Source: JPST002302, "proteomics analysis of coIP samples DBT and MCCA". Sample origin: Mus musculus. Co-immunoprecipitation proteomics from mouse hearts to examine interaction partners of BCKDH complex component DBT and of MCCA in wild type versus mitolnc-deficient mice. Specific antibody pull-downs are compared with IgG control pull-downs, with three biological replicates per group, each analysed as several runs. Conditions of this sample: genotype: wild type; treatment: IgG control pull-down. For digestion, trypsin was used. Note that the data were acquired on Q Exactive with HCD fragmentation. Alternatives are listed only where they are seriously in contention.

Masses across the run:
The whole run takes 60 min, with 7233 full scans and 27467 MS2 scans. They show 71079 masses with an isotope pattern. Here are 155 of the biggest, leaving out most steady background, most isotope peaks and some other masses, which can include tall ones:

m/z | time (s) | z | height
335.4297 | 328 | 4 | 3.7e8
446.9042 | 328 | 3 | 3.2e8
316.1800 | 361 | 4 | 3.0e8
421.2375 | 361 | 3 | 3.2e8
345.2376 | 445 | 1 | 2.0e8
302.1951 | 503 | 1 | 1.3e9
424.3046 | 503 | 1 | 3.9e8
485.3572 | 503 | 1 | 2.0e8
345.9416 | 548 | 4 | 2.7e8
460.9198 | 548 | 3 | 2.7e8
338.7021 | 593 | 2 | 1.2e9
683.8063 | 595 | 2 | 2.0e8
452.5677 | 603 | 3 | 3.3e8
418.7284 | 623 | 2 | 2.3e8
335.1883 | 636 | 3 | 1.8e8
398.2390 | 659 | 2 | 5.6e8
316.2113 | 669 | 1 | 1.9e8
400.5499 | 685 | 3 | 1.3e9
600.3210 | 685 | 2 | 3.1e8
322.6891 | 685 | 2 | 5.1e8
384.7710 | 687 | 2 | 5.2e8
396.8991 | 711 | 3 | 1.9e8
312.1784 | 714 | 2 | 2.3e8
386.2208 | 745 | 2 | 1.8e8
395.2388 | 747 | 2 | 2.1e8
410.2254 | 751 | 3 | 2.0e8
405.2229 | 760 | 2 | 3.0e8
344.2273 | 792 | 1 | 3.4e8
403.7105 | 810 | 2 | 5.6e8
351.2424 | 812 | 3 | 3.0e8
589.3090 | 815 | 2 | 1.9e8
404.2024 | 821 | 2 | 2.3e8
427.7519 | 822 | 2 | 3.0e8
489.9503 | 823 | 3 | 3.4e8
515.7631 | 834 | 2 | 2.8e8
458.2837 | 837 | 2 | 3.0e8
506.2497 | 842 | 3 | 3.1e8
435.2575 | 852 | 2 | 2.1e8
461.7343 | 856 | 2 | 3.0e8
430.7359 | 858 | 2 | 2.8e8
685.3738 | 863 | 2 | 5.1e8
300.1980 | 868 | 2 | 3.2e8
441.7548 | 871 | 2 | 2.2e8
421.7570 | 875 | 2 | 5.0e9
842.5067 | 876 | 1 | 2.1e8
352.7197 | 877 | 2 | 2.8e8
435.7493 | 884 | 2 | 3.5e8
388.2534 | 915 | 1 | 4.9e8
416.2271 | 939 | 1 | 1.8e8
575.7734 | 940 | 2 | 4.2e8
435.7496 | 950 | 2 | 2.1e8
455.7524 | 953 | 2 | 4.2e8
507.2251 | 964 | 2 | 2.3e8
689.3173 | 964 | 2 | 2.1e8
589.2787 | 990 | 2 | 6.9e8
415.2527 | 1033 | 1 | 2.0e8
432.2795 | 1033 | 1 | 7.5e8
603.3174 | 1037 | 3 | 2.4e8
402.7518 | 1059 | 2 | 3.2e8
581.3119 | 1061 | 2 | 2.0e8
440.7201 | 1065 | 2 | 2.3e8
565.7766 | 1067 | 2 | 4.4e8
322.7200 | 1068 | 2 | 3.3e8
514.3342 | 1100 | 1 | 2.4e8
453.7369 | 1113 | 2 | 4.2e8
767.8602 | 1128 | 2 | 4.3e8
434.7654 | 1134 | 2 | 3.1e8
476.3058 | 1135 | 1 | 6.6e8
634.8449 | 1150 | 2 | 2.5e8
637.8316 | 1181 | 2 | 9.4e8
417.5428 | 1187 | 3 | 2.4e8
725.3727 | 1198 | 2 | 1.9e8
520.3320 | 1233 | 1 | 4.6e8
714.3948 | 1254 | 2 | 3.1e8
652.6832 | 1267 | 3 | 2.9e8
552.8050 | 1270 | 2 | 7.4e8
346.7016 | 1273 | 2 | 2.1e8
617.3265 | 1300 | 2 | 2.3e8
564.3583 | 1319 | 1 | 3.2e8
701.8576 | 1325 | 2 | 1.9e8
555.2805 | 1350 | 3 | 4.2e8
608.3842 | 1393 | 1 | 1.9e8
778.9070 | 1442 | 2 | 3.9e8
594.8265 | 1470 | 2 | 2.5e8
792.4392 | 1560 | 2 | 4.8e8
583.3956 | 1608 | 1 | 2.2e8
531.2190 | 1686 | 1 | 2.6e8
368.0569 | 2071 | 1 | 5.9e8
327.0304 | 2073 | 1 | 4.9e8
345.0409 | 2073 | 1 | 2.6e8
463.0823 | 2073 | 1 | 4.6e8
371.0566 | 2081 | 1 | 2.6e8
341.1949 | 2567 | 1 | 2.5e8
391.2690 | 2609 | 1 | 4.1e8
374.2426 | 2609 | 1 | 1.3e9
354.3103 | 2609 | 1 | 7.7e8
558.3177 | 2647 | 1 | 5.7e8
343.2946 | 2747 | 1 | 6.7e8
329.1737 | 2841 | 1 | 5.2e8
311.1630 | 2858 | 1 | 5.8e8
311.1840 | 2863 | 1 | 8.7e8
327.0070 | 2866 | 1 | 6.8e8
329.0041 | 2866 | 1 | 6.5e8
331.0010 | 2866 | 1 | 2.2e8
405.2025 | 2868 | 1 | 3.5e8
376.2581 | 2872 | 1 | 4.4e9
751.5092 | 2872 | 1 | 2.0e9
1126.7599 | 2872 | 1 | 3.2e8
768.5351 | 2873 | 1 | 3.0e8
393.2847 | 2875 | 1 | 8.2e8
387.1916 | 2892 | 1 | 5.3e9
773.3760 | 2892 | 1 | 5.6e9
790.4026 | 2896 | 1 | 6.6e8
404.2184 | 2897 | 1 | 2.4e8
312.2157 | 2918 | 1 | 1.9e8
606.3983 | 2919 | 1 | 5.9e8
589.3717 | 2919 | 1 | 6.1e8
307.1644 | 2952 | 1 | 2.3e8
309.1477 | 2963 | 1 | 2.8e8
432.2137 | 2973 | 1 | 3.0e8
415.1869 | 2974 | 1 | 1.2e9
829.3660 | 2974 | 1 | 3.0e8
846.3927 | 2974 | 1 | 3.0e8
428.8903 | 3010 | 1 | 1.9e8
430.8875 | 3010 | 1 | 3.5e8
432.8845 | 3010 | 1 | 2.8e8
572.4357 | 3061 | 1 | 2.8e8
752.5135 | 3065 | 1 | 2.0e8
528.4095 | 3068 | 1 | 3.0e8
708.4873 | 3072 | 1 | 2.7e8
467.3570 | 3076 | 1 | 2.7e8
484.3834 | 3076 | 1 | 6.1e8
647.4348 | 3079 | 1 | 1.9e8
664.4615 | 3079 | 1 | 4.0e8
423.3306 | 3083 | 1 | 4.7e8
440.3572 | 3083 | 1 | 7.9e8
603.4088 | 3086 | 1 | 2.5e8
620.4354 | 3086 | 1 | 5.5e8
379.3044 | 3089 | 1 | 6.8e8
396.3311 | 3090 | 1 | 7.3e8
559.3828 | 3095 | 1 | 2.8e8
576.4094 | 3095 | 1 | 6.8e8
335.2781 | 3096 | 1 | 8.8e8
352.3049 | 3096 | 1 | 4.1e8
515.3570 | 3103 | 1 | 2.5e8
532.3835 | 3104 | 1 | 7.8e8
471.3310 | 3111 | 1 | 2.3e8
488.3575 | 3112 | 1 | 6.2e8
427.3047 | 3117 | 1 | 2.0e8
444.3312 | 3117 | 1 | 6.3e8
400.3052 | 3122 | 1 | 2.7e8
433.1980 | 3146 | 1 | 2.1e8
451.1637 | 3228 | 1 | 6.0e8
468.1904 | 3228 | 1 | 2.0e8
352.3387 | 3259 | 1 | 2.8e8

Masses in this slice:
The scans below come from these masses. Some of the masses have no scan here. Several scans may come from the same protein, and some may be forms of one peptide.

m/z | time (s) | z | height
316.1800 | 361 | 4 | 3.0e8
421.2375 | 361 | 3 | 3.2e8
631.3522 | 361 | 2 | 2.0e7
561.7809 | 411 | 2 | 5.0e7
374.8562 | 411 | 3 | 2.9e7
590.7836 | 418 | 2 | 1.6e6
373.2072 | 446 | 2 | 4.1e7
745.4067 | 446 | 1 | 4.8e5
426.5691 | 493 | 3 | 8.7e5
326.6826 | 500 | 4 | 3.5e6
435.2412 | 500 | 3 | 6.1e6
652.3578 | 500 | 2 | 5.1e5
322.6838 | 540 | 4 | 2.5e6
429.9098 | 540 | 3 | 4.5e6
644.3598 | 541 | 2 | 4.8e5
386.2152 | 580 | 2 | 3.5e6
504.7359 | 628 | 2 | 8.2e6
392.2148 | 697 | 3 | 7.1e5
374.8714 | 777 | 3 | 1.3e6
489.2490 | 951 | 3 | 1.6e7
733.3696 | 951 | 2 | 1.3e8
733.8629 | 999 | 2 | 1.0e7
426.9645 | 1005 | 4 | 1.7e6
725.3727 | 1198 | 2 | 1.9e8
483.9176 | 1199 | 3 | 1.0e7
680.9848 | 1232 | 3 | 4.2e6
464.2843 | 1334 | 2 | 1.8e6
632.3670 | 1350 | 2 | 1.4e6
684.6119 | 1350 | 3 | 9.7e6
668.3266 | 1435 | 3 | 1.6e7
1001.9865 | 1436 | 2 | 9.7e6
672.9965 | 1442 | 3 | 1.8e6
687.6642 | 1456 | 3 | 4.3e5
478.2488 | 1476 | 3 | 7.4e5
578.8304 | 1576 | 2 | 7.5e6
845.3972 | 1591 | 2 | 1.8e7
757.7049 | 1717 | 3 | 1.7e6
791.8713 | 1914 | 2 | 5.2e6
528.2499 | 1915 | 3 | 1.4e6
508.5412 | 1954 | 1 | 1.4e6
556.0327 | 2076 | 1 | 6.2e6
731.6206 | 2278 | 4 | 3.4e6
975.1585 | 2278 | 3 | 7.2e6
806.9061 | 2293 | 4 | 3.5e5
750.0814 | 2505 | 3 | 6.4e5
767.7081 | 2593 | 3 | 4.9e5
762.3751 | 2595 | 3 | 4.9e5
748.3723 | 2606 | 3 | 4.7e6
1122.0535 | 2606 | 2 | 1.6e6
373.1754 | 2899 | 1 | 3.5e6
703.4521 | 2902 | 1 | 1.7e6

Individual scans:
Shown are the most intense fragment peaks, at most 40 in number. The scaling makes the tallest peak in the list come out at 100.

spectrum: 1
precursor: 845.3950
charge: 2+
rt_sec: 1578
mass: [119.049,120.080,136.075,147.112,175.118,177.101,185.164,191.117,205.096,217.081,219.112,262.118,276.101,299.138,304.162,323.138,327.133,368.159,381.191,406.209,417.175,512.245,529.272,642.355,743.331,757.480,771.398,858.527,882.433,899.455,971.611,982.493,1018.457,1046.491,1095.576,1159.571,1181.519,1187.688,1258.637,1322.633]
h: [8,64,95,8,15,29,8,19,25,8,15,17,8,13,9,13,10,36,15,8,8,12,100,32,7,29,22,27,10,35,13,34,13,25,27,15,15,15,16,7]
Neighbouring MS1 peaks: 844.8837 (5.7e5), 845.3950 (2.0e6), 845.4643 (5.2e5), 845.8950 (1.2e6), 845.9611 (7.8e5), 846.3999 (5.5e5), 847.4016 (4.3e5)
Matched peaks:
y1 +R 175.118
y2 +E 304.162
y4 +PQ 529.272
y5 +L 642.355
y6 +E 771.398
y7 +Q 899.455
y8 +M(+15.99) 1046.491
y9 +L 1159.571
y10 +Y 1322.633
b2 +GF 205.096
b3 +Y 368.159
y4-NH3 512.245
y7-NH3 882.433
y8-CH4SO 982.493
y9-CH4SO 1095.576
y10-CH4SO 1258.637
a2 177.101
M(+15.99)Q internal 276.101
YY-CO internal 299.138
YY internal 327.133
imm(F) 120.080
imm(Y) 136.075
Sequences that fit:
  GFYYLM(+15.99)QELPQER, 0.90
From: Long-chain specific acyl-CoA dehydrogenase, mitochondrial (Acadl, P51174)

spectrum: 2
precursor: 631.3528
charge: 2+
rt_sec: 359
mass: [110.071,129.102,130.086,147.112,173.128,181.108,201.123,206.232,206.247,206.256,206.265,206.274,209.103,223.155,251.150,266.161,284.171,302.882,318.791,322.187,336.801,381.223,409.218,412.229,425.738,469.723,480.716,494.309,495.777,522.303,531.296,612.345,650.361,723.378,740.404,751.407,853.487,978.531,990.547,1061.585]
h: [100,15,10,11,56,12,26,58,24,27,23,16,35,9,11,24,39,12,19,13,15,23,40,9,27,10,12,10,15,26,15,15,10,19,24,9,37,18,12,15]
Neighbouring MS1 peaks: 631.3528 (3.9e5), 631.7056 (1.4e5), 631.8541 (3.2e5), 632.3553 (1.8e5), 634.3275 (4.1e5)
Matched peaks:
y1 +K 147.112
y2 +H 284.171
y3 +Q 412.229
y5 +TV 612.345
y6 +Q 740.404
y7 +I 853.487
y8 +H 990.547
y8 2+ 495.777
y9 +A 1061.585
y9 2+ 531.296
b2 +TV 201.123
b4 +AH 409.218
b5 +I 522.303
b6 +Q 650.361
b7 +T 751.407
b8 2+ +V 425.738
b9 +Q 978.531
y1-H2O 129.102
y1-NH3 130.086
y2-H2O 266.161
y6-NH3 723.378
a2 173.128
a4 381.223
a5 494.309
AH-CO internal 181.108
AH internal 209.103
HI-CO internal 223.155
HI internal 251.150
AHI internal 322.187
imm(H) 110.071
Sequences that fit:
  TVAHIQTVQHK, 0.99
From: Long-chain specific acyl-CoA dehydrogenase, mitochondrial (Acadl, P51174)

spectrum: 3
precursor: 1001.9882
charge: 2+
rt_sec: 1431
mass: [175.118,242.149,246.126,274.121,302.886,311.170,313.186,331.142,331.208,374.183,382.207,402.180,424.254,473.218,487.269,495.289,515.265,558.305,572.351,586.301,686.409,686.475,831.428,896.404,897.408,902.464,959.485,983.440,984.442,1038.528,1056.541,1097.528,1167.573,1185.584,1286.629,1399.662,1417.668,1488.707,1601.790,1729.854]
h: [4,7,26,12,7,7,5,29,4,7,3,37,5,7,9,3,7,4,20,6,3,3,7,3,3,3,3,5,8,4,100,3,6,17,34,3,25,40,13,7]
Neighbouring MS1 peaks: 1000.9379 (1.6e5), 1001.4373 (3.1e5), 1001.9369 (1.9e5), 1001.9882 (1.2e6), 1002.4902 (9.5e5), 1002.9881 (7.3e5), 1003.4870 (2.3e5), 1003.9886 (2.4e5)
Matched peaks:
y1 +R 175.118
y3 +GV 331.208
y5 +LQ 572.351
y8 +GSD 831.428
y9 +A 902.464
y10 +G 959.485
y11 +P 1056.541
y12 +E 1185.584
y13 +T 1286.629
y14 +M 1417.668
y15 +A 1488.707
y16 +I 1601.790
y18 +GA 1729.854
b2 +C(+57.02)I 274.121
b3 +G 331.142
b4 +A 402.180
b5 +I 515.265
b6 +A 586.301
y11-H2O 1038.528
y12-H2O 1167.573
y14-H2O 1399.662
a2 246.126
a4 374.183
a5 487.269
a6 558.305
LQ internal 242.149
GAIA internal 313.186
Sequences that fit:
  C(+57.02)IGAIAMTEPGAGSDLQGVR, 0.99
From: Long-chain specific acyl-CoA dehydrogenase, mitochondrial (Acadl, P51174)

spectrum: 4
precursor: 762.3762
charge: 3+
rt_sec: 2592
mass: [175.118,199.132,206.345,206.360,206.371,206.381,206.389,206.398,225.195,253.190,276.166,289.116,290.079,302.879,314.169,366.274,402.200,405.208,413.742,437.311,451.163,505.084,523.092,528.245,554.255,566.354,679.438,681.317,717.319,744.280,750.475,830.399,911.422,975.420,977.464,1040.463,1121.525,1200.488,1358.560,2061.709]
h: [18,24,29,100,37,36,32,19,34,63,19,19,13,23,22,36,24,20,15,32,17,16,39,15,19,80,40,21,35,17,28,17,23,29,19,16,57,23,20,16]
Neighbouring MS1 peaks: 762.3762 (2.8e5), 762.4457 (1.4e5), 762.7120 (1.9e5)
Matched peaks:
y1 +R 175.118
y2 +T 276.166
y3 +E 405.208
y5 +FE 681.317
y7 +FM(+15.99) 975.420
b2 +(+26.02)-LL 253.190
b3 +I 366.274
b4 +A 437.311
b5 +E 566.354
b6 +L 679.438
b7 +A 750.475
y7-CH4SO 911.422
y8-CH4SO 1040.463
y9-CH4SO 1200.488
y11-CH4SO 1358.560
a2 225.195
IAE internal 314.169
Sequences that fit:
  (+26.02)-LLIAELAISAC(+57.02)EFM(+15.99)FEETR, 0.90
From: Long-chain specific acyl-CoA dehydrogenase, mitochondrial (Acadl, P51174)

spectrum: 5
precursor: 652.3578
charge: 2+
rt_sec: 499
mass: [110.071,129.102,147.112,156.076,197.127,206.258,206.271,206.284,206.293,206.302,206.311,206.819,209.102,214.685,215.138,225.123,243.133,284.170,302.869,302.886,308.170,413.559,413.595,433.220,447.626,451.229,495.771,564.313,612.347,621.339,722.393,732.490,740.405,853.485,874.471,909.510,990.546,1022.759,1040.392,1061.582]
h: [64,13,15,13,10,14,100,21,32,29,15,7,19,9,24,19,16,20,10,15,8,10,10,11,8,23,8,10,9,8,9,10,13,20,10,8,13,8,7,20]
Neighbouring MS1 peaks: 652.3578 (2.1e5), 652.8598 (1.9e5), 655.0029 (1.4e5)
Relative to scan 2, the neutral mass is about 42.01 Da heavier. Recurring here: that scan's y1, y2, y5, y6, y7, y8, y8 2+ and y9. Shifted by that mass: that scan's b2 to 243.133, b4 to 451.229, b5 to 564.313.
Matched peaks:
y1 +K 147.112
y2 +H 284.170
y5 +TVQ 612.347
y6 +Q 740.405
y7 +I 853.485
y8 +H 990.546
y8 2+ 495.771
y9 +A 1061.582
b2 +(+42.01)-TV 243.133
b4 +AH 451.229
b5 +I 564.313
y1-H2O 129.102
y6-H2O 722.393
b2-H2O 225.123
b4-H2O 433.220
b8-H2O 874.471
a2 215.138
AH internal 209.102
VAH internal 308.170
imm(H) 110.071
Sequences that fit:
  (+42.01)-TVAHIQTVQHK, 0.90
From: Long-chain specific acyl-CoA dehydrogenase, mitochondrial (Acadl, P51174)

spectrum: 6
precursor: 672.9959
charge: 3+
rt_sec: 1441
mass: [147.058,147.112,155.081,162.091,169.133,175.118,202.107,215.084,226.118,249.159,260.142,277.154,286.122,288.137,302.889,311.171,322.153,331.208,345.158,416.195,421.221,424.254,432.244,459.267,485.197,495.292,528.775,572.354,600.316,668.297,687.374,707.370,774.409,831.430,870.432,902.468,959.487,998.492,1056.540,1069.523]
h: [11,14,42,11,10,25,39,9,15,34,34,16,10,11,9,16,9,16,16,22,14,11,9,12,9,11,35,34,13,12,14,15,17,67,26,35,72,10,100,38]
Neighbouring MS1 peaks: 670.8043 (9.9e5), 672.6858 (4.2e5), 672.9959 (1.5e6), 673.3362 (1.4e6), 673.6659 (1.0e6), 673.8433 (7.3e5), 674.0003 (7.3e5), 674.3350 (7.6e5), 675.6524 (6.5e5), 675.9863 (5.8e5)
Relative to scan 3, the neutral mass is about 14.00 Da heavier. Shared peaks include scan 3's y1, y3, y5, y8, y9, y10 and y11. Moved by the same mass: that scan's b6 to 600.316.
Matched peaks:
y1 +R 175.118
y3 +GV 331.208
y4 +Q 459.267
y5 +L 572.354
y6 +D 687.374
y7 +S 774.409
y8 +G 831.430
y9 +A 902.468
y10 +G 959.487
y11 +P 1056.540
y11 2+ 528.775
b2 +C(+71.04)I 288.137
b3 +G 345.158
b4 +A 416.195
b6 +IA 600.316
a1 147.058
a2 260.142
PG internal 155.081
PGA internal 226.118
PGAGSD internal 485.197
Sequences that fit:
  C(+71.04)IGAIAMTEPGAGSDLQGVR, 0.75
From: Long-chain specific acyl-CoA dehydrogenase, mitochondrial (Acadl, P51174), if the peptide is right

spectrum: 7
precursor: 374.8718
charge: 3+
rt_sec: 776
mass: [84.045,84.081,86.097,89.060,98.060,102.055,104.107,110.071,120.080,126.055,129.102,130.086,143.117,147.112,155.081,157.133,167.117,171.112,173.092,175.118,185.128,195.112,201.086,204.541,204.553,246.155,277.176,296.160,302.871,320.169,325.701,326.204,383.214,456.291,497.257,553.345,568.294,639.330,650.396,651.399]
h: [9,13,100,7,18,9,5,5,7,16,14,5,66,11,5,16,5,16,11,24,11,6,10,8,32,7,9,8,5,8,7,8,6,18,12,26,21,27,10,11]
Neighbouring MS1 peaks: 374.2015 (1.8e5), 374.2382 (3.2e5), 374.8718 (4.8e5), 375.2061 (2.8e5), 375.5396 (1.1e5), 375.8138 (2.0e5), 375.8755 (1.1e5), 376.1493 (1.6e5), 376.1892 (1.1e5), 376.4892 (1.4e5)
Matched peaks:
y1 +R 175.118
y2 +A 246.155
y3 +H 383.214
y4 +N 497.257
y5 +A 568.294
y6 +A 639.330
y6 2+ 320.169
b2 +GL 171.112
a2 143.117
AL-CO internal 157.133
EA-CO internal 173.092
AL internal 185.128
EA internal 201.086
imm(E-H2O) 84.045
imm(L/I) 86.097
imm(E) 102.055
imm(H) 110.071
Sequences that fit:
  GLEALAANHAR, 0.99
From: Tyrosine--tRNA ligase, mitochondrial (Yars2, Q8BYL4)

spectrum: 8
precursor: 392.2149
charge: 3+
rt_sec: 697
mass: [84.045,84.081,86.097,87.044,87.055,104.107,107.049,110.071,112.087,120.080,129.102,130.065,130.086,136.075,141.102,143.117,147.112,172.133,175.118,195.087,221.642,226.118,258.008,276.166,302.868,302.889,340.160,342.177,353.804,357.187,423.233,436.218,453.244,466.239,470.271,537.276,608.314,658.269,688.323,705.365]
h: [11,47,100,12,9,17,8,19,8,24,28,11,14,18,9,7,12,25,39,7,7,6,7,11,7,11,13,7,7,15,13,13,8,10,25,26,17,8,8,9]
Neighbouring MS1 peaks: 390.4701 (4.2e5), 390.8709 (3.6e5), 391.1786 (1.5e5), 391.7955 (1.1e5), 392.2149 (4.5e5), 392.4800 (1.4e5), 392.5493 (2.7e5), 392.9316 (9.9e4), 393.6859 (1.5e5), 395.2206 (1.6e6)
Matched peaks:
y1 +R 175.118
y2 +T 276.166
y3 +F 423.233
y4 +N 537.276
y5 +A 608.314
y6 +P 705.365
b3 +KNN 357.187
b4 +I 470.271
b2-NH3 226.118
b3-NH3 340.160
b4-NH3 453.244
NNI internal 342.177
imm(K-NH3) 84.081
imm(L/I) 86.097
imm(N) 87.055
imm(R-NH3) 112.087
imm(F) 120.080
Sequences that fit:
  KNNIPANFTR, 0.99
From: UAP56-interacting factor (Fyttd1, Q91Z49)

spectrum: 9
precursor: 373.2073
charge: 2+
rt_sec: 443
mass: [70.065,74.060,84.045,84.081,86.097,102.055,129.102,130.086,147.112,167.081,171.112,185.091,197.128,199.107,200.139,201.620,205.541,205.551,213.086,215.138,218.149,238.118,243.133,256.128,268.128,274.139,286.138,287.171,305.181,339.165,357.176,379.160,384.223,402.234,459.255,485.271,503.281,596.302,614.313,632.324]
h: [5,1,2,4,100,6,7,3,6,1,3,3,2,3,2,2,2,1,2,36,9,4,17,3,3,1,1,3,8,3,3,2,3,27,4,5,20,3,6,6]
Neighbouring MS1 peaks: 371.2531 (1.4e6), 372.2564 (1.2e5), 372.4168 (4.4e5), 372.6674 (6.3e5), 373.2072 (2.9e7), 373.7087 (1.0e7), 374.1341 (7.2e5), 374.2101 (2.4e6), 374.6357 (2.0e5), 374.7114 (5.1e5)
Matched peaks:
y1 +K 147.112
y2 +A 218.149
y3 +S 305.181
y4 +P 402.234
y4 2+ 201.620
y5 +T 503.281
y6 +E 632.324
b2 +LE 243.133
y1-H2O 129.102
y1-NH3 130.086
y2-H2O 200.139
y3-H2O 287.171
y4-H2O 384.223
y5-H2O 485.271
y6-H2O 614.313
a2 215.138
PS-H2O internal 167.081
TP-CO internal 171.112
PS internal 185.091
TP internal 199.107
PSA-H2O internal 238.118
PSA internal 256.128
TPS-H2O internal 268.128
TPS internal 286.138
TPSA internal 357.176
imm(P) 70.065
imm(T) 74.060
imm(E-H2O) 84.045
imm(K-NH3) 84.081
imm(L/I) 86.097
imm(E) 102.055
Sequences that fit:
  LETPSAK, 0.99
From: Long-chain specific acyl-CoA dehydrogenase, mitochondrial (Acadl, P51174)

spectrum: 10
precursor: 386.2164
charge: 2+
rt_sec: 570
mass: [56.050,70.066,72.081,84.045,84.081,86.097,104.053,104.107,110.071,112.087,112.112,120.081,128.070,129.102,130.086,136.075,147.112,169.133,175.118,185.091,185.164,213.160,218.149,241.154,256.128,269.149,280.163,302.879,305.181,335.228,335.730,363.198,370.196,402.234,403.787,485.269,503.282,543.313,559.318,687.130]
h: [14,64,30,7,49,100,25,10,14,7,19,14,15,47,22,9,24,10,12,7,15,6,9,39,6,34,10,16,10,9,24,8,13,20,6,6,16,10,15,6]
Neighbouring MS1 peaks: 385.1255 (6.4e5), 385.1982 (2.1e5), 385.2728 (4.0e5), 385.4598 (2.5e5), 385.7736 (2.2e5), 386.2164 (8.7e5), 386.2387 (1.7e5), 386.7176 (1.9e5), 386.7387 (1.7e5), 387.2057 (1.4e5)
Against scan 9, this peptide measures about 26.02 Da heavier. The peaks in common include scan 9's y1, y2, y3, y4 and y5. Shifted by that mass: scan 9's b2 to 269.149.
Matched peaks:
y1 +K 147.112
y2 +A 218.149
y3 +S 305.181
y4 +P 402.234
y5 +T 503.282
b2 +(+26.02)-LE 269.149
b3 +T 370.196
y1-H2O 129.102
y1-NH3 130.086
y5-H2O 485.269
a1 112.112
a2 241.154
PS internal 185.091
PSA internal 256.128
imm(P) 70.066
imm(E-H2O) 84.045
imm(K-NH3) 84.081
imm(L/I) 86.097
Sequences that fit:
  (+26.02)-LETPSAK, 0.85
From: Long-chain specific acyl-CoA dehydrogenase, mitochondrial (Acadl, P51174)

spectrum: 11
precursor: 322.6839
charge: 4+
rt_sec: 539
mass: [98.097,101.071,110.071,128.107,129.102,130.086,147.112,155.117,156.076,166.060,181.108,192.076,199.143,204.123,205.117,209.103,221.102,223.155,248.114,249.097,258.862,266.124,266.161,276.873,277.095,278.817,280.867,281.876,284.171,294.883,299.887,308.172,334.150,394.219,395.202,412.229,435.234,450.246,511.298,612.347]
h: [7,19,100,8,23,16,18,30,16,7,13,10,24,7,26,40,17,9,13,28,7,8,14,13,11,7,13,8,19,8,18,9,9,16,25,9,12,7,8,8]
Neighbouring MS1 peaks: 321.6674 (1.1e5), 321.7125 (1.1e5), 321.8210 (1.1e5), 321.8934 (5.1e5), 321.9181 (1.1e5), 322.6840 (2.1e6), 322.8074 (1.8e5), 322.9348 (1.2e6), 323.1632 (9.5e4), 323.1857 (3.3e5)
Compared with scan 2, the neutral mass is about 26.02 Da heavier. Recurring here: that scan's y1, y2, y3 and y5. Moved by the same mass: that scan's b4 to 435.234.
Matched peaks:
y1 +K 147.112
y2 +H 284.171
y3 +Q 412.229
y4 +V 511.298
y5 +T 612.347
b4 435.234
y1-H2O 129.102
y1-NH3 130.086
y2-H2O 266.161
y3-H2O 394.219
y3-NH3 395.202
a2 199.143
VAH internal 308.172
AHIQ internal 450.246
imm(Q) 101.071
imm(H) 110.071
Sequences that fit:
  (+26.02)-TVAHIQTVQHK, 0.85
From: Long-chain specific acyl-CoA dehydrogenase, mitochondrial (Acadl, P51174)

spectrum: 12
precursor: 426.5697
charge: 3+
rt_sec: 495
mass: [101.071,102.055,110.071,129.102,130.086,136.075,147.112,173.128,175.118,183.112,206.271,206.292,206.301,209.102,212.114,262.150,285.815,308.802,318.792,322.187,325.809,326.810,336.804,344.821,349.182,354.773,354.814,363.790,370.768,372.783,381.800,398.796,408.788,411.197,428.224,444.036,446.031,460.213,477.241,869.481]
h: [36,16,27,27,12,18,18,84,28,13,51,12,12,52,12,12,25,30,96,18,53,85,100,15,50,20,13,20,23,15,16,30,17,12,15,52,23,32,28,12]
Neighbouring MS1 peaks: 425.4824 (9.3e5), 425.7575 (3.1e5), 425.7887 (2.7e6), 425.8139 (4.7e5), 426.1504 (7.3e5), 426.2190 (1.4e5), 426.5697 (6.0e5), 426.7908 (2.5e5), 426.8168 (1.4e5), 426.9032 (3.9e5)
Matched peaks:
y1 +K 147.112
y3 +QH(+15.99) 428.224
y7 869.481
y1-H2O 129.102
y1-NH3 130.086
y3-NH3 411.197
b2-H2O 183.112
a2 173.128
imm(Q) 101.071
imm(H) 110.071
Sequences that fit:
  TVAHIQTVQH(+15.99)K, 0.40
From: Long-chain specific acyl-CoA dehydrogenase, mitochondrial (Acadl, P51174), if the peptide is right

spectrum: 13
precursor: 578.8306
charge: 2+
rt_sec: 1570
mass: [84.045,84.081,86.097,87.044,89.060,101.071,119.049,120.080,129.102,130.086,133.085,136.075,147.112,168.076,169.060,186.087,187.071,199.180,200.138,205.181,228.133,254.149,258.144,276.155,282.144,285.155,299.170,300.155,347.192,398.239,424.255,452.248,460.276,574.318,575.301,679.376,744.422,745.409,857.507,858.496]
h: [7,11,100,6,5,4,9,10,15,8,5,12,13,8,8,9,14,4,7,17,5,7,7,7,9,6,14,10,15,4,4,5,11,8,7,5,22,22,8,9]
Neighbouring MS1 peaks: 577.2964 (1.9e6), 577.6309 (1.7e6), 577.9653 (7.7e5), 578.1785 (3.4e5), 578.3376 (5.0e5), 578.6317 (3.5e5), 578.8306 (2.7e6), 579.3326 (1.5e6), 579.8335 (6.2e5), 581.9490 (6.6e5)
Matched peaks:
y1 +K 147.112
y2 +E 276.155
y3 +A 347.192
y4 +I 460.276
y5 +N(+0.98) 575.301
y7 +GI 745.409
y8 +L 858.496
b2 +QG 186.087
b3 +L 299.170
y1-H2O 129.102
y1-NH3 130.086
y2-H2O 258.144
b2-H2O 168.076
b2-NH3 169.060
b3-NH3 282.144
b5-NH3 452.248
b7-H2O 679.376
a1 101.071
N(+0.98)IA internal 300.155
imm(E-H2O) 84.045
imm(K-NH3) 84.081
imm(L/I) 86.097
Sequences that fit:
  QGLLGIN(+0.98)IAEK, 0.65
  Q(+0.98)GLLGINIAEK, 0.30
From: Long-chain specific acyl-CoA dehydrogenase, mitochondrial (Acadl, P51174)

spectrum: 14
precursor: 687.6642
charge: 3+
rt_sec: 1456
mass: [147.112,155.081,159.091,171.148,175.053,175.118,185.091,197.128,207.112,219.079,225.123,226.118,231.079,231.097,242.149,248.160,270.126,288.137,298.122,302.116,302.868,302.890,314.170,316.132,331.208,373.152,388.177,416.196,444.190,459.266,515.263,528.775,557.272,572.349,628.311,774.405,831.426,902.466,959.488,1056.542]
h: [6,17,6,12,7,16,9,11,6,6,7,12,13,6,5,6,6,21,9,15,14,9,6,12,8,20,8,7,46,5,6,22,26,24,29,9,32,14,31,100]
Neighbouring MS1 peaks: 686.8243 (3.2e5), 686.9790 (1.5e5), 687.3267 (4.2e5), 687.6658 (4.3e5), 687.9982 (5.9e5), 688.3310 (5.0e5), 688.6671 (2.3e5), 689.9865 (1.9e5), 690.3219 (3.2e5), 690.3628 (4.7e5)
Against scan 3, this peptide measures about 58.01 Da heavier. Recurring here: scan 3's y1, y3, y5, y8, y9, y10 and y11.
Matched peaks:
y1 +R 175.118
y3 +GV 331.208
y4 +Q 459.266
y5 +L 572.349
y7 +SD 774.405
y8 +G 831.426
y9 +A 902.466
y10 +G 959.488
y11 +P 1056.542
y11 2+ 528.775
b2 +(+42.01)-C(+57.02)I 316.132
b3 +G 373.152
b4 +A 444.190
b5 +I 557.272
b6 +A 628.311
b2-H2O 298.122
a1 175.053
a2 288.137
a4 416.196
PG internal 155.081
AM(+15.99) internal 219.079
PGA internal 226.118
TE internal 231.097
LQ internal 242.149
Sequences that fit:
  (+42.01)-C(+57.02)IGAIAM(+15.99)TEPGAGSDLQGVR, 0.90
From: Long-chain specific acyl-CoA dehydrogenase, mitochondrial (Acadl, P51174)

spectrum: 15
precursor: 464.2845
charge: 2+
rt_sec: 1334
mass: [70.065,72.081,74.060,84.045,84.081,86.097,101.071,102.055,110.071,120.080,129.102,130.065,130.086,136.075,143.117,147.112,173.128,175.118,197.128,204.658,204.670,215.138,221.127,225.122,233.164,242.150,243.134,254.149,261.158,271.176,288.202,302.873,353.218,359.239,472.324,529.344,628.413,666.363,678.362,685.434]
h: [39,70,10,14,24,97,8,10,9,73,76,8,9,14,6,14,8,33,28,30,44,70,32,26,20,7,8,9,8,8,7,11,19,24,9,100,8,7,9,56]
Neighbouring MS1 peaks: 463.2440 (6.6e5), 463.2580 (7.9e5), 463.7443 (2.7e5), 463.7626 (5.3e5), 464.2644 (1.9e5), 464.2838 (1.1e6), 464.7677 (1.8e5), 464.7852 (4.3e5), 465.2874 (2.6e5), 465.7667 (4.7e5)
Matched peaks:
y1 +R 175.118
y2 +L 288.202
y3 +A 359.239
y4 +L 472.324
y5 +G 529.344
y6 +V 628.413
y7 +G 685.434
b2 +EL 243.134
y2-NH3 271.176
b2-H2O 225.122
a1 102.055
a2 215.138
GLA internal 242.150
imm(V) 72.081
imm(E-H2O) 84.045
imm(L/I) 86.097
Sequences that fit:
  ELGVGLALR, 0.99
From: Fatty acid-binding protein 5 (Fabp5, Q05816)

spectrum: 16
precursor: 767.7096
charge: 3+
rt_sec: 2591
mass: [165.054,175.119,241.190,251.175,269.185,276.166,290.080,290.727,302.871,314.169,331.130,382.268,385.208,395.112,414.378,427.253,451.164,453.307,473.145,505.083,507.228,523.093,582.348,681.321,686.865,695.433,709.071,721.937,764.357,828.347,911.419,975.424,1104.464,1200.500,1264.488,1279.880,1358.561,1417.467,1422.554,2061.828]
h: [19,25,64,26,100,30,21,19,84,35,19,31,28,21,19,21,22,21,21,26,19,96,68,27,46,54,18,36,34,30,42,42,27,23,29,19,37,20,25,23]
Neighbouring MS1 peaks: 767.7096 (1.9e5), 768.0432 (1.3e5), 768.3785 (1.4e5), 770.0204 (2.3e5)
Against scan 4, this peptide measures about 16.00 Da heavier. Shared peaks include that scan's y1, y2, y5 and y7. Moved by the same mass: that scan's b2 to 269.185, b3 to 382.268, b4 to 453.307, b5 to 582.348, b6 to 695.433.
Matched peaks:
y1 +R 175.119
y2 +T 276.166
y5 +FEE 681.321
y6 +M(+15.99) 828.347
y7 +F 975.424
y8 +E 1104.464
y9 +C(+57.02) 1264.488
y11 +SA 1422.554
b2 +(+42.01)-LL 269.185
b3 +I 382.268
b4 +A 453.307
b5 +E 582.348
b6 +L 695.433
y6-CH4SO 764.357
y7-CH4SO 911.419
y9-CH4SO 1200.500
y11-CH4SO 1358.561
b2-H2O 251.175
a2 241.190
C(+57.02)E internal 290.080
IAE internal 314.169
AELA internal 385.208
LIAE internal 427.253
Sequences that fit:
  (+42.01)-LLIAELAISAC(+57.02)EFM(+15.99)FEETR, 0.85
From: Long-chain specific acyl-CoA dehydrogenase, mitochondrial (Acadl, P51174)

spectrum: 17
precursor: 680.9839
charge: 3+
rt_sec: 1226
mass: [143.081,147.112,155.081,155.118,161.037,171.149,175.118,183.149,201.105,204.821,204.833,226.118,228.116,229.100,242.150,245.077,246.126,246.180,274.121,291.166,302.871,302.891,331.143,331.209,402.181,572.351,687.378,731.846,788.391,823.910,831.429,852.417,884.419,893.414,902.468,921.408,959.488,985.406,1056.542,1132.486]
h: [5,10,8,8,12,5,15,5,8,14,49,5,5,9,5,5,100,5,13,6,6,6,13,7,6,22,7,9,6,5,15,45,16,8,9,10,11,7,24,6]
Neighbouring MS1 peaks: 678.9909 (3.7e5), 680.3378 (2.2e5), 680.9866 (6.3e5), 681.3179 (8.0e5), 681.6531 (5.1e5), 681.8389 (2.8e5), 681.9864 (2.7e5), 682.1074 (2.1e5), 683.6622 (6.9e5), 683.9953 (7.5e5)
Relative to scan 14, the neutral mass is about 20.04 Da lighter. The peaks in common include that scan's y1, y3, y5, y8, y9, y10 and y11.
Matched peaks:
y1 +R 175.118
y3 +GV 331.209
y5 +LQ 572.351
y6 +D 687.378
y8 +GS 831.429
y9 +A 902.468
y10 +G 959.488
y11 +P 1056.542
y18 2+ 884.419
b2 +C(+57.02)I 274.121
b3 +G 331.143
b4 +A 402.181
b9 985.406
y18-CH4SO 2+ 852.417
b9-CH4SO 921.408
a2 246.126
PG internal 155.081
PGA internal 226.118
LQ internal 242.150
Sequences that fit:
  C(+57.02)IGAIAM(+15.99)TEPGAGSDLQGVR, carrying a sodium ion in place of a proton (+21.982 Da) at an undetermined site, 0.90
From: Long-chain specific acyl-CoA dehydrogenase, mitochondrial (Acadl, P51174)

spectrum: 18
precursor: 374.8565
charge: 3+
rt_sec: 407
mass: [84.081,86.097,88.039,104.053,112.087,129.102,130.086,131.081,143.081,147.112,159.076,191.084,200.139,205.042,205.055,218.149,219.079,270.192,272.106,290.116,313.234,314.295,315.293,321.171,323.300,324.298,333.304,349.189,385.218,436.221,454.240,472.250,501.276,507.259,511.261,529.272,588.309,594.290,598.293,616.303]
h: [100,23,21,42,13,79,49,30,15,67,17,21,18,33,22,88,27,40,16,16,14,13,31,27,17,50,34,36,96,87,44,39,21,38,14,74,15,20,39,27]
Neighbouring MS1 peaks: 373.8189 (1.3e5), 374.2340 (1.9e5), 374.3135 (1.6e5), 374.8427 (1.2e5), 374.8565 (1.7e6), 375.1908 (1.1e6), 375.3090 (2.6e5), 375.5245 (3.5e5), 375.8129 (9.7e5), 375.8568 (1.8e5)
Matched peaks:
y1 +K 147.112
y2 +A 218.149
y3 +M 349.189
y4 +S 436.221
y5 +A 507.259
y6 +S 594.290
b2 +RL 270.192
b3 +D 385.218
b4 +S 472.250
b5 +G 529.272
b6 +S 616.303
y1-H2O 129.102
y1-NH3 130.086
y2-H2O 200.139
b4-H2O 454.240
b5-H2O 511.261
b6-H2O 598.293
a5 501.276
a6 588.309
SA-CO internal 131.081
SA internal 159.076
SM-CO internal 191.084
SM internal 219.079
ASM-H2O internal 272.106
ASM internal 290.116
imm(K-NH3) 84.081
imm(L/I) 86.097
imm(D) 88.039
imm(M) 104.053
imm(R-NH3) 112.087
Sequences that fit:
  RLDSGSASMAK, 0.99
From: Long-chain specific acyl-CoA dehydrogenase, mitochondrial (Acadl, P51174)

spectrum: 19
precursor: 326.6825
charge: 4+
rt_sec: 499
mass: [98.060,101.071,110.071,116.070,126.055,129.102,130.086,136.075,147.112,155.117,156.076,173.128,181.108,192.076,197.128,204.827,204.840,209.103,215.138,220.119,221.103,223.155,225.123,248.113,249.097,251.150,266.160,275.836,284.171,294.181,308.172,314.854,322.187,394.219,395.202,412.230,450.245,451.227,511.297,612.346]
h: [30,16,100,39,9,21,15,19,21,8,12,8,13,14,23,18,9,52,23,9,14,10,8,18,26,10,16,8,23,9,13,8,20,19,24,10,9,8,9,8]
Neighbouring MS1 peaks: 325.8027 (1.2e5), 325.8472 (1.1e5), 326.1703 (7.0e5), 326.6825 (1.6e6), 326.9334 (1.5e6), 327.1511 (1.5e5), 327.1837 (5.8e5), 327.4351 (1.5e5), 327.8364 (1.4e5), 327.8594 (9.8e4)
The same neutral mass as scan 5, at another charge and at about the same time. The peaks in common include that scan's b4, y1, y2 and y5.
Matched peaks:
y1 +K 147.112
y2 +H 284.171
y3 +Q 412.230
y4 +V 511.297
y5 +T 612.346
b4 451.227
y1-H2O 129.102
y1-NH3 130.086
y2-H2O 266.160
y3-H2O 394.219
y3-NH3 395.202
b2-H2O 225.123
a1 116.070
a2 215.138
AH-CO internal 181.108
AH internal 209.103
HI-CO internal 223.155
HI internal 251.150
VAH internal 308.172
AHI internal 322.187
AHIQ internal 450.245
imm(Q) 101.071
imm(H) 110.071
Sequences that fit:
  (+42.01)-TVAHIQTVQHK, 0.85
From: Long-chain specific acyl-CoA dehydrogenase, mitochondrial (Acadl, P51174)

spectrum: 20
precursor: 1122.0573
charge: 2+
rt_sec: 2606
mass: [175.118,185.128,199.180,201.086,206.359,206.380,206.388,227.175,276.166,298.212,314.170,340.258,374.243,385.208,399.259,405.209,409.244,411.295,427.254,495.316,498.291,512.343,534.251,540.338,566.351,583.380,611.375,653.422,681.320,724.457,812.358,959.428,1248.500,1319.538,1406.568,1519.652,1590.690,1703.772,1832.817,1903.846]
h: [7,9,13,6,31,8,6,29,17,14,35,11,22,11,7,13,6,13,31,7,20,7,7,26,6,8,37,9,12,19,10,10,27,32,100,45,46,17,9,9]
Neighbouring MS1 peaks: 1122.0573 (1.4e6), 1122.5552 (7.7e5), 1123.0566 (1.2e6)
Against scan 4, the neutral mass is about 42.01 Da lighter. The peaks in common include scan 4's y1, y2, y3 and y5.
Matched peaks:
y1 +R 175.118
y2 +T 276.166
y3 +E 405.209
y4 +E 534.251
y5 +F 681.320
y6 +M 812.358
y7 +F 959.428
y9 +C(+57.02)E 1248.500
y10 +A 1319.538
y11 +S 1406.568
y12 +I 1519.652
y13 +A 1590.690
y14 +L 1703.772
y15 +E 1832.817
y16 +A 1903.846
b2 +LL 227.175
b3 +I 340.258
b4 +A 411.295
b5 +E 540.338
b6 +L 653.422
b7 +A 724.457
a2 199.180
a5 512.343
IA internal 185.128
AE internal 201.086
LIA internal 298.212
IAE internal 314.170
AELA internal 385.208
LIAE internal 427.254
Sequences that fit:
  LLIAELAISAC(+57.02)EFMFEETR, 0.99
From: Long-chain specific acyl-CoA dehydrogenase, mitochondrial (Acadl, P51174)

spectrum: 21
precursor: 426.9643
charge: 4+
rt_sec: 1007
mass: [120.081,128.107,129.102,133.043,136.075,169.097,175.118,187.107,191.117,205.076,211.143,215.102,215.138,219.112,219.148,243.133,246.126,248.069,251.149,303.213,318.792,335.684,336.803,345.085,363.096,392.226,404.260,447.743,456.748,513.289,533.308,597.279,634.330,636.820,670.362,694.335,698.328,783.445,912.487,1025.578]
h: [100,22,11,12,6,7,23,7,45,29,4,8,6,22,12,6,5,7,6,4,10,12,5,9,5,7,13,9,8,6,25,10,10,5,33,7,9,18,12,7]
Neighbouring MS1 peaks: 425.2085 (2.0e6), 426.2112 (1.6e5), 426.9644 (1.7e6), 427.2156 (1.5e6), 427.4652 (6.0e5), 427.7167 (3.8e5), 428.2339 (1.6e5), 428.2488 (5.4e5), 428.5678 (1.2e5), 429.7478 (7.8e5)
Matched peaks:
y1 +R 175.118
y2 +K 303.213
y3 +T 404.260
y4 +E 533.308
y5 +H 670.362
y5 2+ 335.684
y6 +L 783.445
y6 2+ 392.226
y7 +Q(+0.98) 912.487
y7 2+ 456.748
y8 +L 1025.578
y8 2+ 513.289
y10 2+ +SC(+57.02) 636.820
y11 2+ +D 694.335
b2 +AF 219.112
y7-H2O 2+ 447.743
a2 191.117
VD-CO internal 187.107
VD internal 215.102
LQ(+0.98)-CO internal 215.138
LQ(+0.98) internal 243.133
SC(+57.02) internal 248.069
LH internal 251.149
DSC(+57.02)-H2O internal 345.085
DSC(+57.02) internal 363.096
imm(F) 120.081
imm(C(cam)) 133.043
Sequences that fit:
  AFVDSC(+57.02)LQ(+0.98)LHETKR, 0.99
From: Long-chain specific acyl-CoA dehydrogenase, mitochondrial (Acadl, P51174)

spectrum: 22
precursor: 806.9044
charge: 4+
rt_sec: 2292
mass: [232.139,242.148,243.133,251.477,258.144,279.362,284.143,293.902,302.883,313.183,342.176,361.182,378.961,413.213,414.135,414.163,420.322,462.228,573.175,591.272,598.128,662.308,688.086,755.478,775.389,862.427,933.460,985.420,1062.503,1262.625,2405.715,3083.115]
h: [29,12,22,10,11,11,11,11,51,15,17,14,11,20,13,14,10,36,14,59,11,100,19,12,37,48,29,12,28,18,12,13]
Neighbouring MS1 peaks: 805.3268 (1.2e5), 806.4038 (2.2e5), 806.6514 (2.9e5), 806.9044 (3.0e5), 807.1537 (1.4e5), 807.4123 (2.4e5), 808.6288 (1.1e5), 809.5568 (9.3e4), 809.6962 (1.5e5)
Matched peaks:
y2 +GR 232.139
y3 +E 361.182
y4 +T 462.228
y5 +E 591.272
y6 +A 662.308
y7 +L 775.389
y12 1262.625
LQ internal 242.148
LE internal 243.133
LQA internal 313.183
Sequences that fit:
  TVNSLEIELQAQQSM(+15.99)RDALDSTLAETEGR via the M+3 peak, 0.80
From: Keratin, type I cuticular Ha5 (Krt35, Q497I4) (or a close relative), a common contaminant, if the peptide is right

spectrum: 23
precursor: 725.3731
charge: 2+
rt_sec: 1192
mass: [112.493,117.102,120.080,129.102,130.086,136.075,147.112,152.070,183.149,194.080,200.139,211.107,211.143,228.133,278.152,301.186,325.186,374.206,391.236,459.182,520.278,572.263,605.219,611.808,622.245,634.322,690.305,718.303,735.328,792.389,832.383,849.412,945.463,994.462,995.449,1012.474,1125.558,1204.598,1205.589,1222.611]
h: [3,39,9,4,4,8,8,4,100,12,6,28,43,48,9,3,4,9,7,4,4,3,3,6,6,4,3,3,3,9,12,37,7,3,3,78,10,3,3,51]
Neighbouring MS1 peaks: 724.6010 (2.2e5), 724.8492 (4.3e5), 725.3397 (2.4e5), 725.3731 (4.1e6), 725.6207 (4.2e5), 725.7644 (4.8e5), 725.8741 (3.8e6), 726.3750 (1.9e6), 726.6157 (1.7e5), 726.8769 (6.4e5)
Matched peaks:
y1 +K 147.112
y2 +M 278.152
y3 +I 391.236
y4 +E 520.278
y5 +N 634.322
y7 +GT 792.389
y8 +G 849.412
y9 +Y 1012.474
y10 +I 1125.558
y11 +P 1222.611
y11 2+ 611.808
b2 +VQ 228.133
b3 +P 325.186
y1-H2O 129.102
y1-NH3 130.086
y3-NH3 374.206
y8-NH3 832.383
y9-H2O 994.462
y9-NH3 995.449
y11-H2O 1204.598
y11-NH3 1205.589
b2-NH3 211.107
a2 200.139
PI-CO internal 183.149
PI internal 211.143
imm(Y) 136.075
Sequences that fit:
  VQPIYGGTNEIMK, 0.99
From: Long-chain specific acyl-CoA dehydrogenase, mitochondrial (Acadl, P51174)

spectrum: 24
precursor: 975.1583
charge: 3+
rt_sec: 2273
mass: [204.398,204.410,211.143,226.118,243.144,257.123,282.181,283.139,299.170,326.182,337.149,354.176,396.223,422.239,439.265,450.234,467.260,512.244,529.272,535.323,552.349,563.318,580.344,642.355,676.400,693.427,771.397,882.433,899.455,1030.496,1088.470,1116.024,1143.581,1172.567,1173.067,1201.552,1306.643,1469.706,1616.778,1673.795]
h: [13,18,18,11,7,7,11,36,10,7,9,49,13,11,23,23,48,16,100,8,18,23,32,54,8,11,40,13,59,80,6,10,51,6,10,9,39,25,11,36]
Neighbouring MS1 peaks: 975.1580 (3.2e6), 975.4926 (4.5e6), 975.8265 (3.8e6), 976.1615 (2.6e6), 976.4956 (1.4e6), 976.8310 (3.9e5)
Relative to scan 1, this peptide measures about 1233.68 Da heavier. The peaks in common include scan 1's y4, y5, y6 and y7.
Matched peaks:
y4 529.272
y5 +L 642.355
y6 +E 771.397
y7 +Q 899.455
y7 2+ 450.234
y8 +M 1030.496
y9 +L 1143.581
y10 +Y 1306.643
y11 +Y 1469.706
y12 +F 1616.778
y13 +G 1673.795
y18 2+ 1116.024
y19 2+ +L 1172.567
b2 +LP 211.143
b3 +A 282.181
b4 +N 396.223
b5 +A 467.260
b6 +L 580.344
b7 +L 693.427
y4-NH3 512.244
y7-NH3 882.433
b6-NH3 563.318
b7-NH3 676.400
a5 439.265
a6 552.349
PQ internal 226.118
NK internal 243.144
ANA internal 257.123
PAN internal 283.139
NAL internal 299.170
PANA internal 354.176
y19 2+ iso1 1173.067
Sequences that fit:
  LPANALLGEENKGFYYLMQELPQER, 0.99
From: Long-chain specific acyl-CoA dehydrogenase, mitochondrial (Acadl, P51174)

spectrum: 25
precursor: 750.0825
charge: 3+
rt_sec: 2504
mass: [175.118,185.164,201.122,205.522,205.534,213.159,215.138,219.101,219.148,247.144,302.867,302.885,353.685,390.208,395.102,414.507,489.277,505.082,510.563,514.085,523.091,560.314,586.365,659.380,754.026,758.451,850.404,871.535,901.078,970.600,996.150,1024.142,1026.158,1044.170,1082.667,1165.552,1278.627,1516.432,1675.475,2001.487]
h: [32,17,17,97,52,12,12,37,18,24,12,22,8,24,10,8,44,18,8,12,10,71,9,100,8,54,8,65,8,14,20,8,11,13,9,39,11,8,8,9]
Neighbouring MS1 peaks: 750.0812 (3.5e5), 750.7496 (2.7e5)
Matched peaks:
y1 +R 175.118
y3 +TN 390.208
y4 +V 489.277
y5 +A 560.314
y6 +V 659.380
y7 +V 758.451
y8 +I 871.535
y9 +V 970.600
b2 +VF 247.144
b7 850.404
b10 +LSD 1165.552
b11 +L 1278.627
a2 219.148
LV-CO internal 185.164
LS internal 201.122
LV internal 213.159
IT internal 215.138
Sequences that fit:
  VFITNGW(+31.99)LSDLVIVVAVTNR, 0.80
From: Long-chain specific acyl-CoA dehydrogenase, mitochondrial (Acadl, P51174), if the peptide is right

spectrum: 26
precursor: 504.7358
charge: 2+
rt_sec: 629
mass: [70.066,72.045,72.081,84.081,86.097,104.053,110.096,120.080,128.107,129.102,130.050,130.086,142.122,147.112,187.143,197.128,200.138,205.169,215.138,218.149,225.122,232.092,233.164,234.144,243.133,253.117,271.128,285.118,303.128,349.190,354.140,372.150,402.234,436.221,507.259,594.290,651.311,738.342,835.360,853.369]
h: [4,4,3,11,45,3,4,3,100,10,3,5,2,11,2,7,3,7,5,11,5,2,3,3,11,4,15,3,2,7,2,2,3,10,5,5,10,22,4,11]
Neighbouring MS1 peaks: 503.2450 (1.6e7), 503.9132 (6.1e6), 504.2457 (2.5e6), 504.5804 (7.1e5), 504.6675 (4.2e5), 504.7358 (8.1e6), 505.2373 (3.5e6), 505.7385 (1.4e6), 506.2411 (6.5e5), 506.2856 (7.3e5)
Compared with scan 18, this peptide measures about 114.09 Da lighter. The peaks in common include scan 18's y1, y2, y3, y4, y5 and y6. Shifted by that mass: that scan's b3 to 271.128 (b2 here).
Matched peaks:
y1 +K 147.112
y2 +A 218.149
y3 +M 349.190
y4 +S 436.221
y5 +A 507.259
y6 +S 594.290
y7 +G 651.311
y8 +S 738.342
y9 +D 853.369
b2 +(+42.01)-LD 271.128
y1-H2O 129.102
y1-NH3 130.086
y2-H2O 200.138
y9-H2O 835.360
b2-H2O 253.117
a1 128.107
a2 243.133
SGS internal 232.092
SGSA internal 303.128
imm(K-NH3) 84.081
imm(L/I) 86.097
imm(M) 104.053
Sequences that fit:
  (+42.01)-LDSGSASMAK, 0.85
From: Long-chain specific acyl-CoA dehydrogenase, mitochondrial (Acadl, P51174)

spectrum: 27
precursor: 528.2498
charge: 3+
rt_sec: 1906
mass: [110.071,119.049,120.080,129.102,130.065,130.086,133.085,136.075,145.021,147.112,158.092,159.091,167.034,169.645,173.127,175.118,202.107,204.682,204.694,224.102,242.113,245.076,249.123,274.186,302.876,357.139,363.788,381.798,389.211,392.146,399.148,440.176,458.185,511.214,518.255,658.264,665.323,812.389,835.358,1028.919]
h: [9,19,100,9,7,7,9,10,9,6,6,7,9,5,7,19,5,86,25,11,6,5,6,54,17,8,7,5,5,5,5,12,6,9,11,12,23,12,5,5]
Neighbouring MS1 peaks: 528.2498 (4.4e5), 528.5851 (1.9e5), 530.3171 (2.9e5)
Matched peaks:
y1 +R 175.118
y2 +V 274.186
y3 +D 389.211
y4 +E 518.255
y5 +F 665.323
y6 +F 812.389
b2 +(+42.01)-AQ 242.113
b3 +D 357.139
b4 +T 458.185
b6 +AE 658.264
y1-NH3 158.092
b2-H2O 224.102
b4-H2O 440.176
b5-H2O 511.214
ED internal 245.076
FED internal 392.146
imm(F) 120.080
Sequences that fit:
  (+42.01)-AQDTAELFFEDVR, 0.90
From: Long-chain specific acyl-CoA dehydrogenase, mitochondrial (Acadl, P51174)

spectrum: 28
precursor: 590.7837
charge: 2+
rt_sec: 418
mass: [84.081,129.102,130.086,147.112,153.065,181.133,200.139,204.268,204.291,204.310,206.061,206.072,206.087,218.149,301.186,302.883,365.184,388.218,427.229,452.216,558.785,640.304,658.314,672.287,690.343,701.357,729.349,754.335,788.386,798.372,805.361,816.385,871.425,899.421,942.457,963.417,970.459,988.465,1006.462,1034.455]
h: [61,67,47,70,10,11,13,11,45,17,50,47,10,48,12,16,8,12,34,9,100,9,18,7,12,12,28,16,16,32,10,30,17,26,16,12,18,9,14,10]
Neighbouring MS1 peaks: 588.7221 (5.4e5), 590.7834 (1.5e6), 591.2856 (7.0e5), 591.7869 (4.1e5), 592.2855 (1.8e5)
Matched peaks:
y1 +K 147.112
y2 +A 218.149
y3 +M(+15.99) 365.184
y4 +S 452.216
y8 754.335
b3 +(+42.01)-RLD 427.229
b6 +SGS 658.314
b7 +A 729.349
b8 +S 816.385
b9 +M(+15.99) 963.417
b10 +A 1034.455
y1-H2O 129.102
y1-NH3 130.086
y2-H2O 200.139
y3-CH4SO 301.186
y4-CH4SO 388.218
y8-CH4SO 690.343
y9-CH4SO 805.361
b6-H2O 640.304
b8-H2O 798.372
b9-CH4SO 899.421
b10-CH4SO 970.459
a7 701.357
a8 788.386
a10 1006.462
p-CH4SO 2+ 558.785
imm(K-NH3) 84.081
Sequences that fit:
  (+42.01)-RLDSGSASM(+15.99)AK, 0.75
From: Long-chain specific acyl-CoA dehydrogenase, mitochondrial (Acadl, P51174), if the peptide is right

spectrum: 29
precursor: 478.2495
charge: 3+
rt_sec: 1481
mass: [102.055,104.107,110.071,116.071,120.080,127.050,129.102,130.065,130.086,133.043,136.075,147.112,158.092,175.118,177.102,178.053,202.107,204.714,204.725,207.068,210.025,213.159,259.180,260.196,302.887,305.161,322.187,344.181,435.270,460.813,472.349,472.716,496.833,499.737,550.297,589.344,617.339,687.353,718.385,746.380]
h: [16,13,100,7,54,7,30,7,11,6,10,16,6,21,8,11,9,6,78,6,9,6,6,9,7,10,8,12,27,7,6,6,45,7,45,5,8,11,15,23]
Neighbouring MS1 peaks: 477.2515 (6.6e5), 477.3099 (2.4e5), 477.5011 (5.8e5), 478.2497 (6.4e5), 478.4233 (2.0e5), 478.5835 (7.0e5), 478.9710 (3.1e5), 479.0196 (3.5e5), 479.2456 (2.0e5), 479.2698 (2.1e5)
Matched peaks:
y1 +R 175.118
y2 +F 322.187
y3 +I 435.270
y4 +D 550.297
y5 +H 687.353
y5 2+ 344.181
b5 617.339
b6 +E 746.380
b8 2+ +HD 499.737
y1-NH3 158.092
y2-NH3 305.161
a5 589.344
a6 718.385
imm(E) 102.055
imm(H) 110.071
imm(F) 120.080
Sequences that fit:
  (+26.02)-RIFSSEHDIFR, 0.70
From: Long-chain specific acyl-CoA dehydrogenase, mitochondrial (Acadl, P51174), if the peptide is right

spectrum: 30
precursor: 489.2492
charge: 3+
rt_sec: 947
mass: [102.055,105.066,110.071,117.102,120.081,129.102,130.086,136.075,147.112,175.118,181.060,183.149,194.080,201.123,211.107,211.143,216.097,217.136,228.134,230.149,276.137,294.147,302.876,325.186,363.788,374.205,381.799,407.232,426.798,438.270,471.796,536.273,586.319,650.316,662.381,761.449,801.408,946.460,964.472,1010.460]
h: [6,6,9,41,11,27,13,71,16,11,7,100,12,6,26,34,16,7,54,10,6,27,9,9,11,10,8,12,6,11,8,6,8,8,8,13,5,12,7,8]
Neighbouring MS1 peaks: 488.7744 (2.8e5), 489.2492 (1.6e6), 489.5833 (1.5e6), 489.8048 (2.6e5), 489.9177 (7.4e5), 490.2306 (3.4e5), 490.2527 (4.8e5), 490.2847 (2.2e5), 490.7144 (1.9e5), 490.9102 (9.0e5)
Against scan 23, this peptide measures about 15.99 Da heavier. Recurring here: scan 23's b2, b3 and y1. Moved by the same mass: scan 23's y2 to 294.147, y3 to 407.232, y4 to 536.273, y5 to 650.316.
Matched peaks:
y1 +K 147.112
y2 +M(+15.99) 294.147
y3 +I 407.232
y4 +E 536.273
y5 +N 650.316
b2 +VQ 228.134
b3 +P 325.186
b4 +I 438.270
y1-H2O 129.102
y1-NH3 130.086
y2-CH4SO 230.149
y2-H2O 276.137
y5-CH4SO 586.319
y8-CH4SO 801.408
y9-CH4SO 964.472
y9-H2O 1010.460
b2-NH3 211.107
GGT internal 216.097
PIY internal 374.205
imm(E) 102.055
imm(Y) 136.075
Sequences that fit:
  VQPIYGGTNEIM(+15.99)K, 0.99
From: Long-chain specific acyl-CoA dehydrogenase, mitochondrial (Acadl, P51174)

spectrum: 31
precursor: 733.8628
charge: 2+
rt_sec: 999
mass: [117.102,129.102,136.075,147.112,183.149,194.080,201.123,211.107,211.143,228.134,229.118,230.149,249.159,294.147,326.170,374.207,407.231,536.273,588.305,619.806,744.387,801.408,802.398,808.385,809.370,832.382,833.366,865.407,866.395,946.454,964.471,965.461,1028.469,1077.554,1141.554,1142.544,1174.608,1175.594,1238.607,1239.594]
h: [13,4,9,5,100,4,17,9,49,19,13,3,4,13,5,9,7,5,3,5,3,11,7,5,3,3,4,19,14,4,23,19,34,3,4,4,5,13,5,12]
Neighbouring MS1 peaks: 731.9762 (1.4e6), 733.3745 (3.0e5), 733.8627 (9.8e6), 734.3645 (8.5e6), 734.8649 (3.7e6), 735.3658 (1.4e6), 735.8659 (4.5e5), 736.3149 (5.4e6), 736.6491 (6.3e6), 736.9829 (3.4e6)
Against scan 30, this peptide measures about 0.99 Da heavier. Recurring here: scan 30's y1, y2, y3 and y4. Shifted by that mass: that scan's b2 to 229.118, b3 to 326.170.
Matched peaks:
y1 +K 147.112
y2 +M(+15.99) 294.147
y3 +I 407.231
y4 +E 536.273
y7 +GTN 808.385
y8 +G 865.407
y9 +Y 1028.469
y10 +I 1141.554
y11 +P 1238.607
y11 2+ 619.806
b2 +VQ(+0.98) 229.118
b3 +P 326.170
y1-H2O 129.102
y2-CH4SO 230.149
y7-CH4SO 744.387
y8-CH4SO 801.408
y9-CH4SO 964.471
y10-CH4SO 1077.554
y11-CH4SO 1174.608
b2-H2O 211.107
a2 201.123
PIY internal 374.207
imm(Y) 136.075
Sequences that fit:
  VQ(+0.98)PIYGGTNEIM(+15.99)K, 0.98
From: Long-chain specific acyl-CoA dehydrogenase, mitochondrial (Acadl, P51174)

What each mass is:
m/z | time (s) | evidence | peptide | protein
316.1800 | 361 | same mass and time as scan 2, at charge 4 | TVAHIQTVQHK | Acadl
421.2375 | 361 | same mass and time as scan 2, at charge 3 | TVAHIQTVQHK | Acadl
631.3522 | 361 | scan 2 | TVAHIQTVQHK | Acadl
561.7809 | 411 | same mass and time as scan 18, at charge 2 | RLDSGSASMAK | Acadl
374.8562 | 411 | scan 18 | RLDSGSASMAK | Acadl
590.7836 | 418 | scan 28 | (+42.01)-RLDSGSASM(+15.99)AK (uncertain) | Acadl, if the peptide is right
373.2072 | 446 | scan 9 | LETPSAK | Acadl
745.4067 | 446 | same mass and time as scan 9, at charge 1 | LETPSAK | Acadl
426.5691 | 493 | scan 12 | TVAHIQTVQH(+15.99)K (only a guess) | Acadl, if the peptide is right
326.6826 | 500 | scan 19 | (+42.01)-TVAHIQTVQHK | Acadl
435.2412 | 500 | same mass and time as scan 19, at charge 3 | (+42.01)-TVAHIQTVQHK | Acadl
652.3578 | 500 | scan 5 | (+42.01)-TVAHIQTVQHK | Acadl
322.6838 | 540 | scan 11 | (+26.02)-TVAHIQTVQHK | Acadl
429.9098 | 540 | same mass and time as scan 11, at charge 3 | (+26.02)-TVAHIQTVQHK | Acadl
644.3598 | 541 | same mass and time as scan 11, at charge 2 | (+26.02)-TVAHIQTVQHK | Acadl
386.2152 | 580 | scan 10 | (+26.02)-LETPSAK | Acadl
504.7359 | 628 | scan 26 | (+42.01)-LDSGSASMAK | Acadl
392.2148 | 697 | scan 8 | KNNIPANFTR | Fyttd1
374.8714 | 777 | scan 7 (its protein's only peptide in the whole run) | GLEALAANHAR | Yars2 (rests on one peptide)
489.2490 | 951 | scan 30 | VQPIYGGTNEIM(+15.99)K | Acadl
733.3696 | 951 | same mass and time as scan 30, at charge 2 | VQPIYGGTNEIM(+15.99)K | Acadl
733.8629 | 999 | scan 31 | VQ(+0.98)PIYGGTNEIM(+15.99)K | Acadl
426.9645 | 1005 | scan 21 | AFVDSC(+57.02)LQ(+0.98)LHETKR | Acadl
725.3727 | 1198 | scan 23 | VQPIYGGTNEIMK | Acadl
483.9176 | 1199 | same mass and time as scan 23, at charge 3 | VQPIYGGTNEIMK | Acadl
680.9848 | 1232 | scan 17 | C(+57.02)IGAIAM(+15.99)TEPGAGSDLQGVR plus a sodium ion in place of a proton (+21.982 Da), site not determined | Acadl
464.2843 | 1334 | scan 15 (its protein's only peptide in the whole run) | ELGVGLALR | Fabp5 (rests on one peptide)
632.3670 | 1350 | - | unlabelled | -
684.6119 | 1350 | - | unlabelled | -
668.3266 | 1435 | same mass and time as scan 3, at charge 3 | C(+57.02)IGAIAMTEPGAGSDLQGVR | Acadl
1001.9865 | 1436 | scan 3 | C(+57.02)IGAIAMTEPGAGSDLQGVR | Acadl
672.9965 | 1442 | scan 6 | C(+71.04)IGAIAMTEPGAGSDLQGVR (uncertain) | Acadl, if the peptide is right
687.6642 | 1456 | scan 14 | (+42.01)-C(+57.02)IGAIAM(+15.99)TEPGAGSDLQGVR | Acadl
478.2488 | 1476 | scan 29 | (+26.02)-RIFSSEHDIFR (uncertain) | Acadl, if the peptide is right
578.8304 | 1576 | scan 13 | QGLLGIN(+0.98)IAEK (site uncertain) | Acadl
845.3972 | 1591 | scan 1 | GFYYLM(+15.99)QELPQER | Acadl
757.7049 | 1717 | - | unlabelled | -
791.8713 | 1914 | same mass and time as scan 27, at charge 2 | (+42.01)-AQDTAELFFEDVR | Acadl
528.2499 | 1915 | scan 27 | (+42.01)-AQDTAELFFEDVR | Acadl
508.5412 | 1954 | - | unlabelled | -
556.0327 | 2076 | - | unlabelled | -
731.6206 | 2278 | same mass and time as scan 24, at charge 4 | LPANALLGEENKGFYYLMQELPQER | Acadl
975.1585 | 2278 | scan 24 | LPANALLGEENKGFYYLMQELPQER | Acadl
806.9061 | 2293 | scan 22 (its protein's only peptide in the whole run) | TVNSLEIELQAQQSM(+15.99)RDALDSTLAETEGR via the M+3 peak (uncertain) | Krt35 (or a close relative), a contaminant, if the peptide is right (rests on one peptide)
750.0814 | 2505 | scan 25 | VFITNGW(+31.99)LSDLVIVVAVTNR (uncertain) | Acadl, if the peptide is right
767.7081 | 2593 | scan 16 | (+42.01)-LLIAELAISAC(+57.02)EFM(+15.99)FEETR | Acadl
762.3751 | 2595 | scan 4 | (+26.02)-LLIAELAISAC(+57.02)EFM(+15.99)FEETR | Acadl
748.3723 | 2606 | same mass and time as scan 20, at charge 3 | LLIAELAISAC(+57.02)EFMFEETR | Acadl
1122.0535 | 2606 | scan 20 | LLIAELAISAC(+57.02)EFMFEETR | Acadl
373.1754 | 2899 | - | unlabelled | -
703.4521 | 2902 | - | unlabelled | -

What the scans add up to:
- Scans 1, 2, 3, 4, 5, 9, 10, 11, 13, 14, 16, 17, 18, 19, 20, 21, 23, 24, 26, 27, 30 and 31: 12 peptides of Long-chain specific acyl-CoA dehydrogenase, mitochondrial (Acadl, P51174). These scans cover residues 36-42, 96-106, 166-185, 255-311, 323-333, 346-369 and 407-419 of its 430 residues. Scans 6, 12, 25, 28 and 29 may belong here too.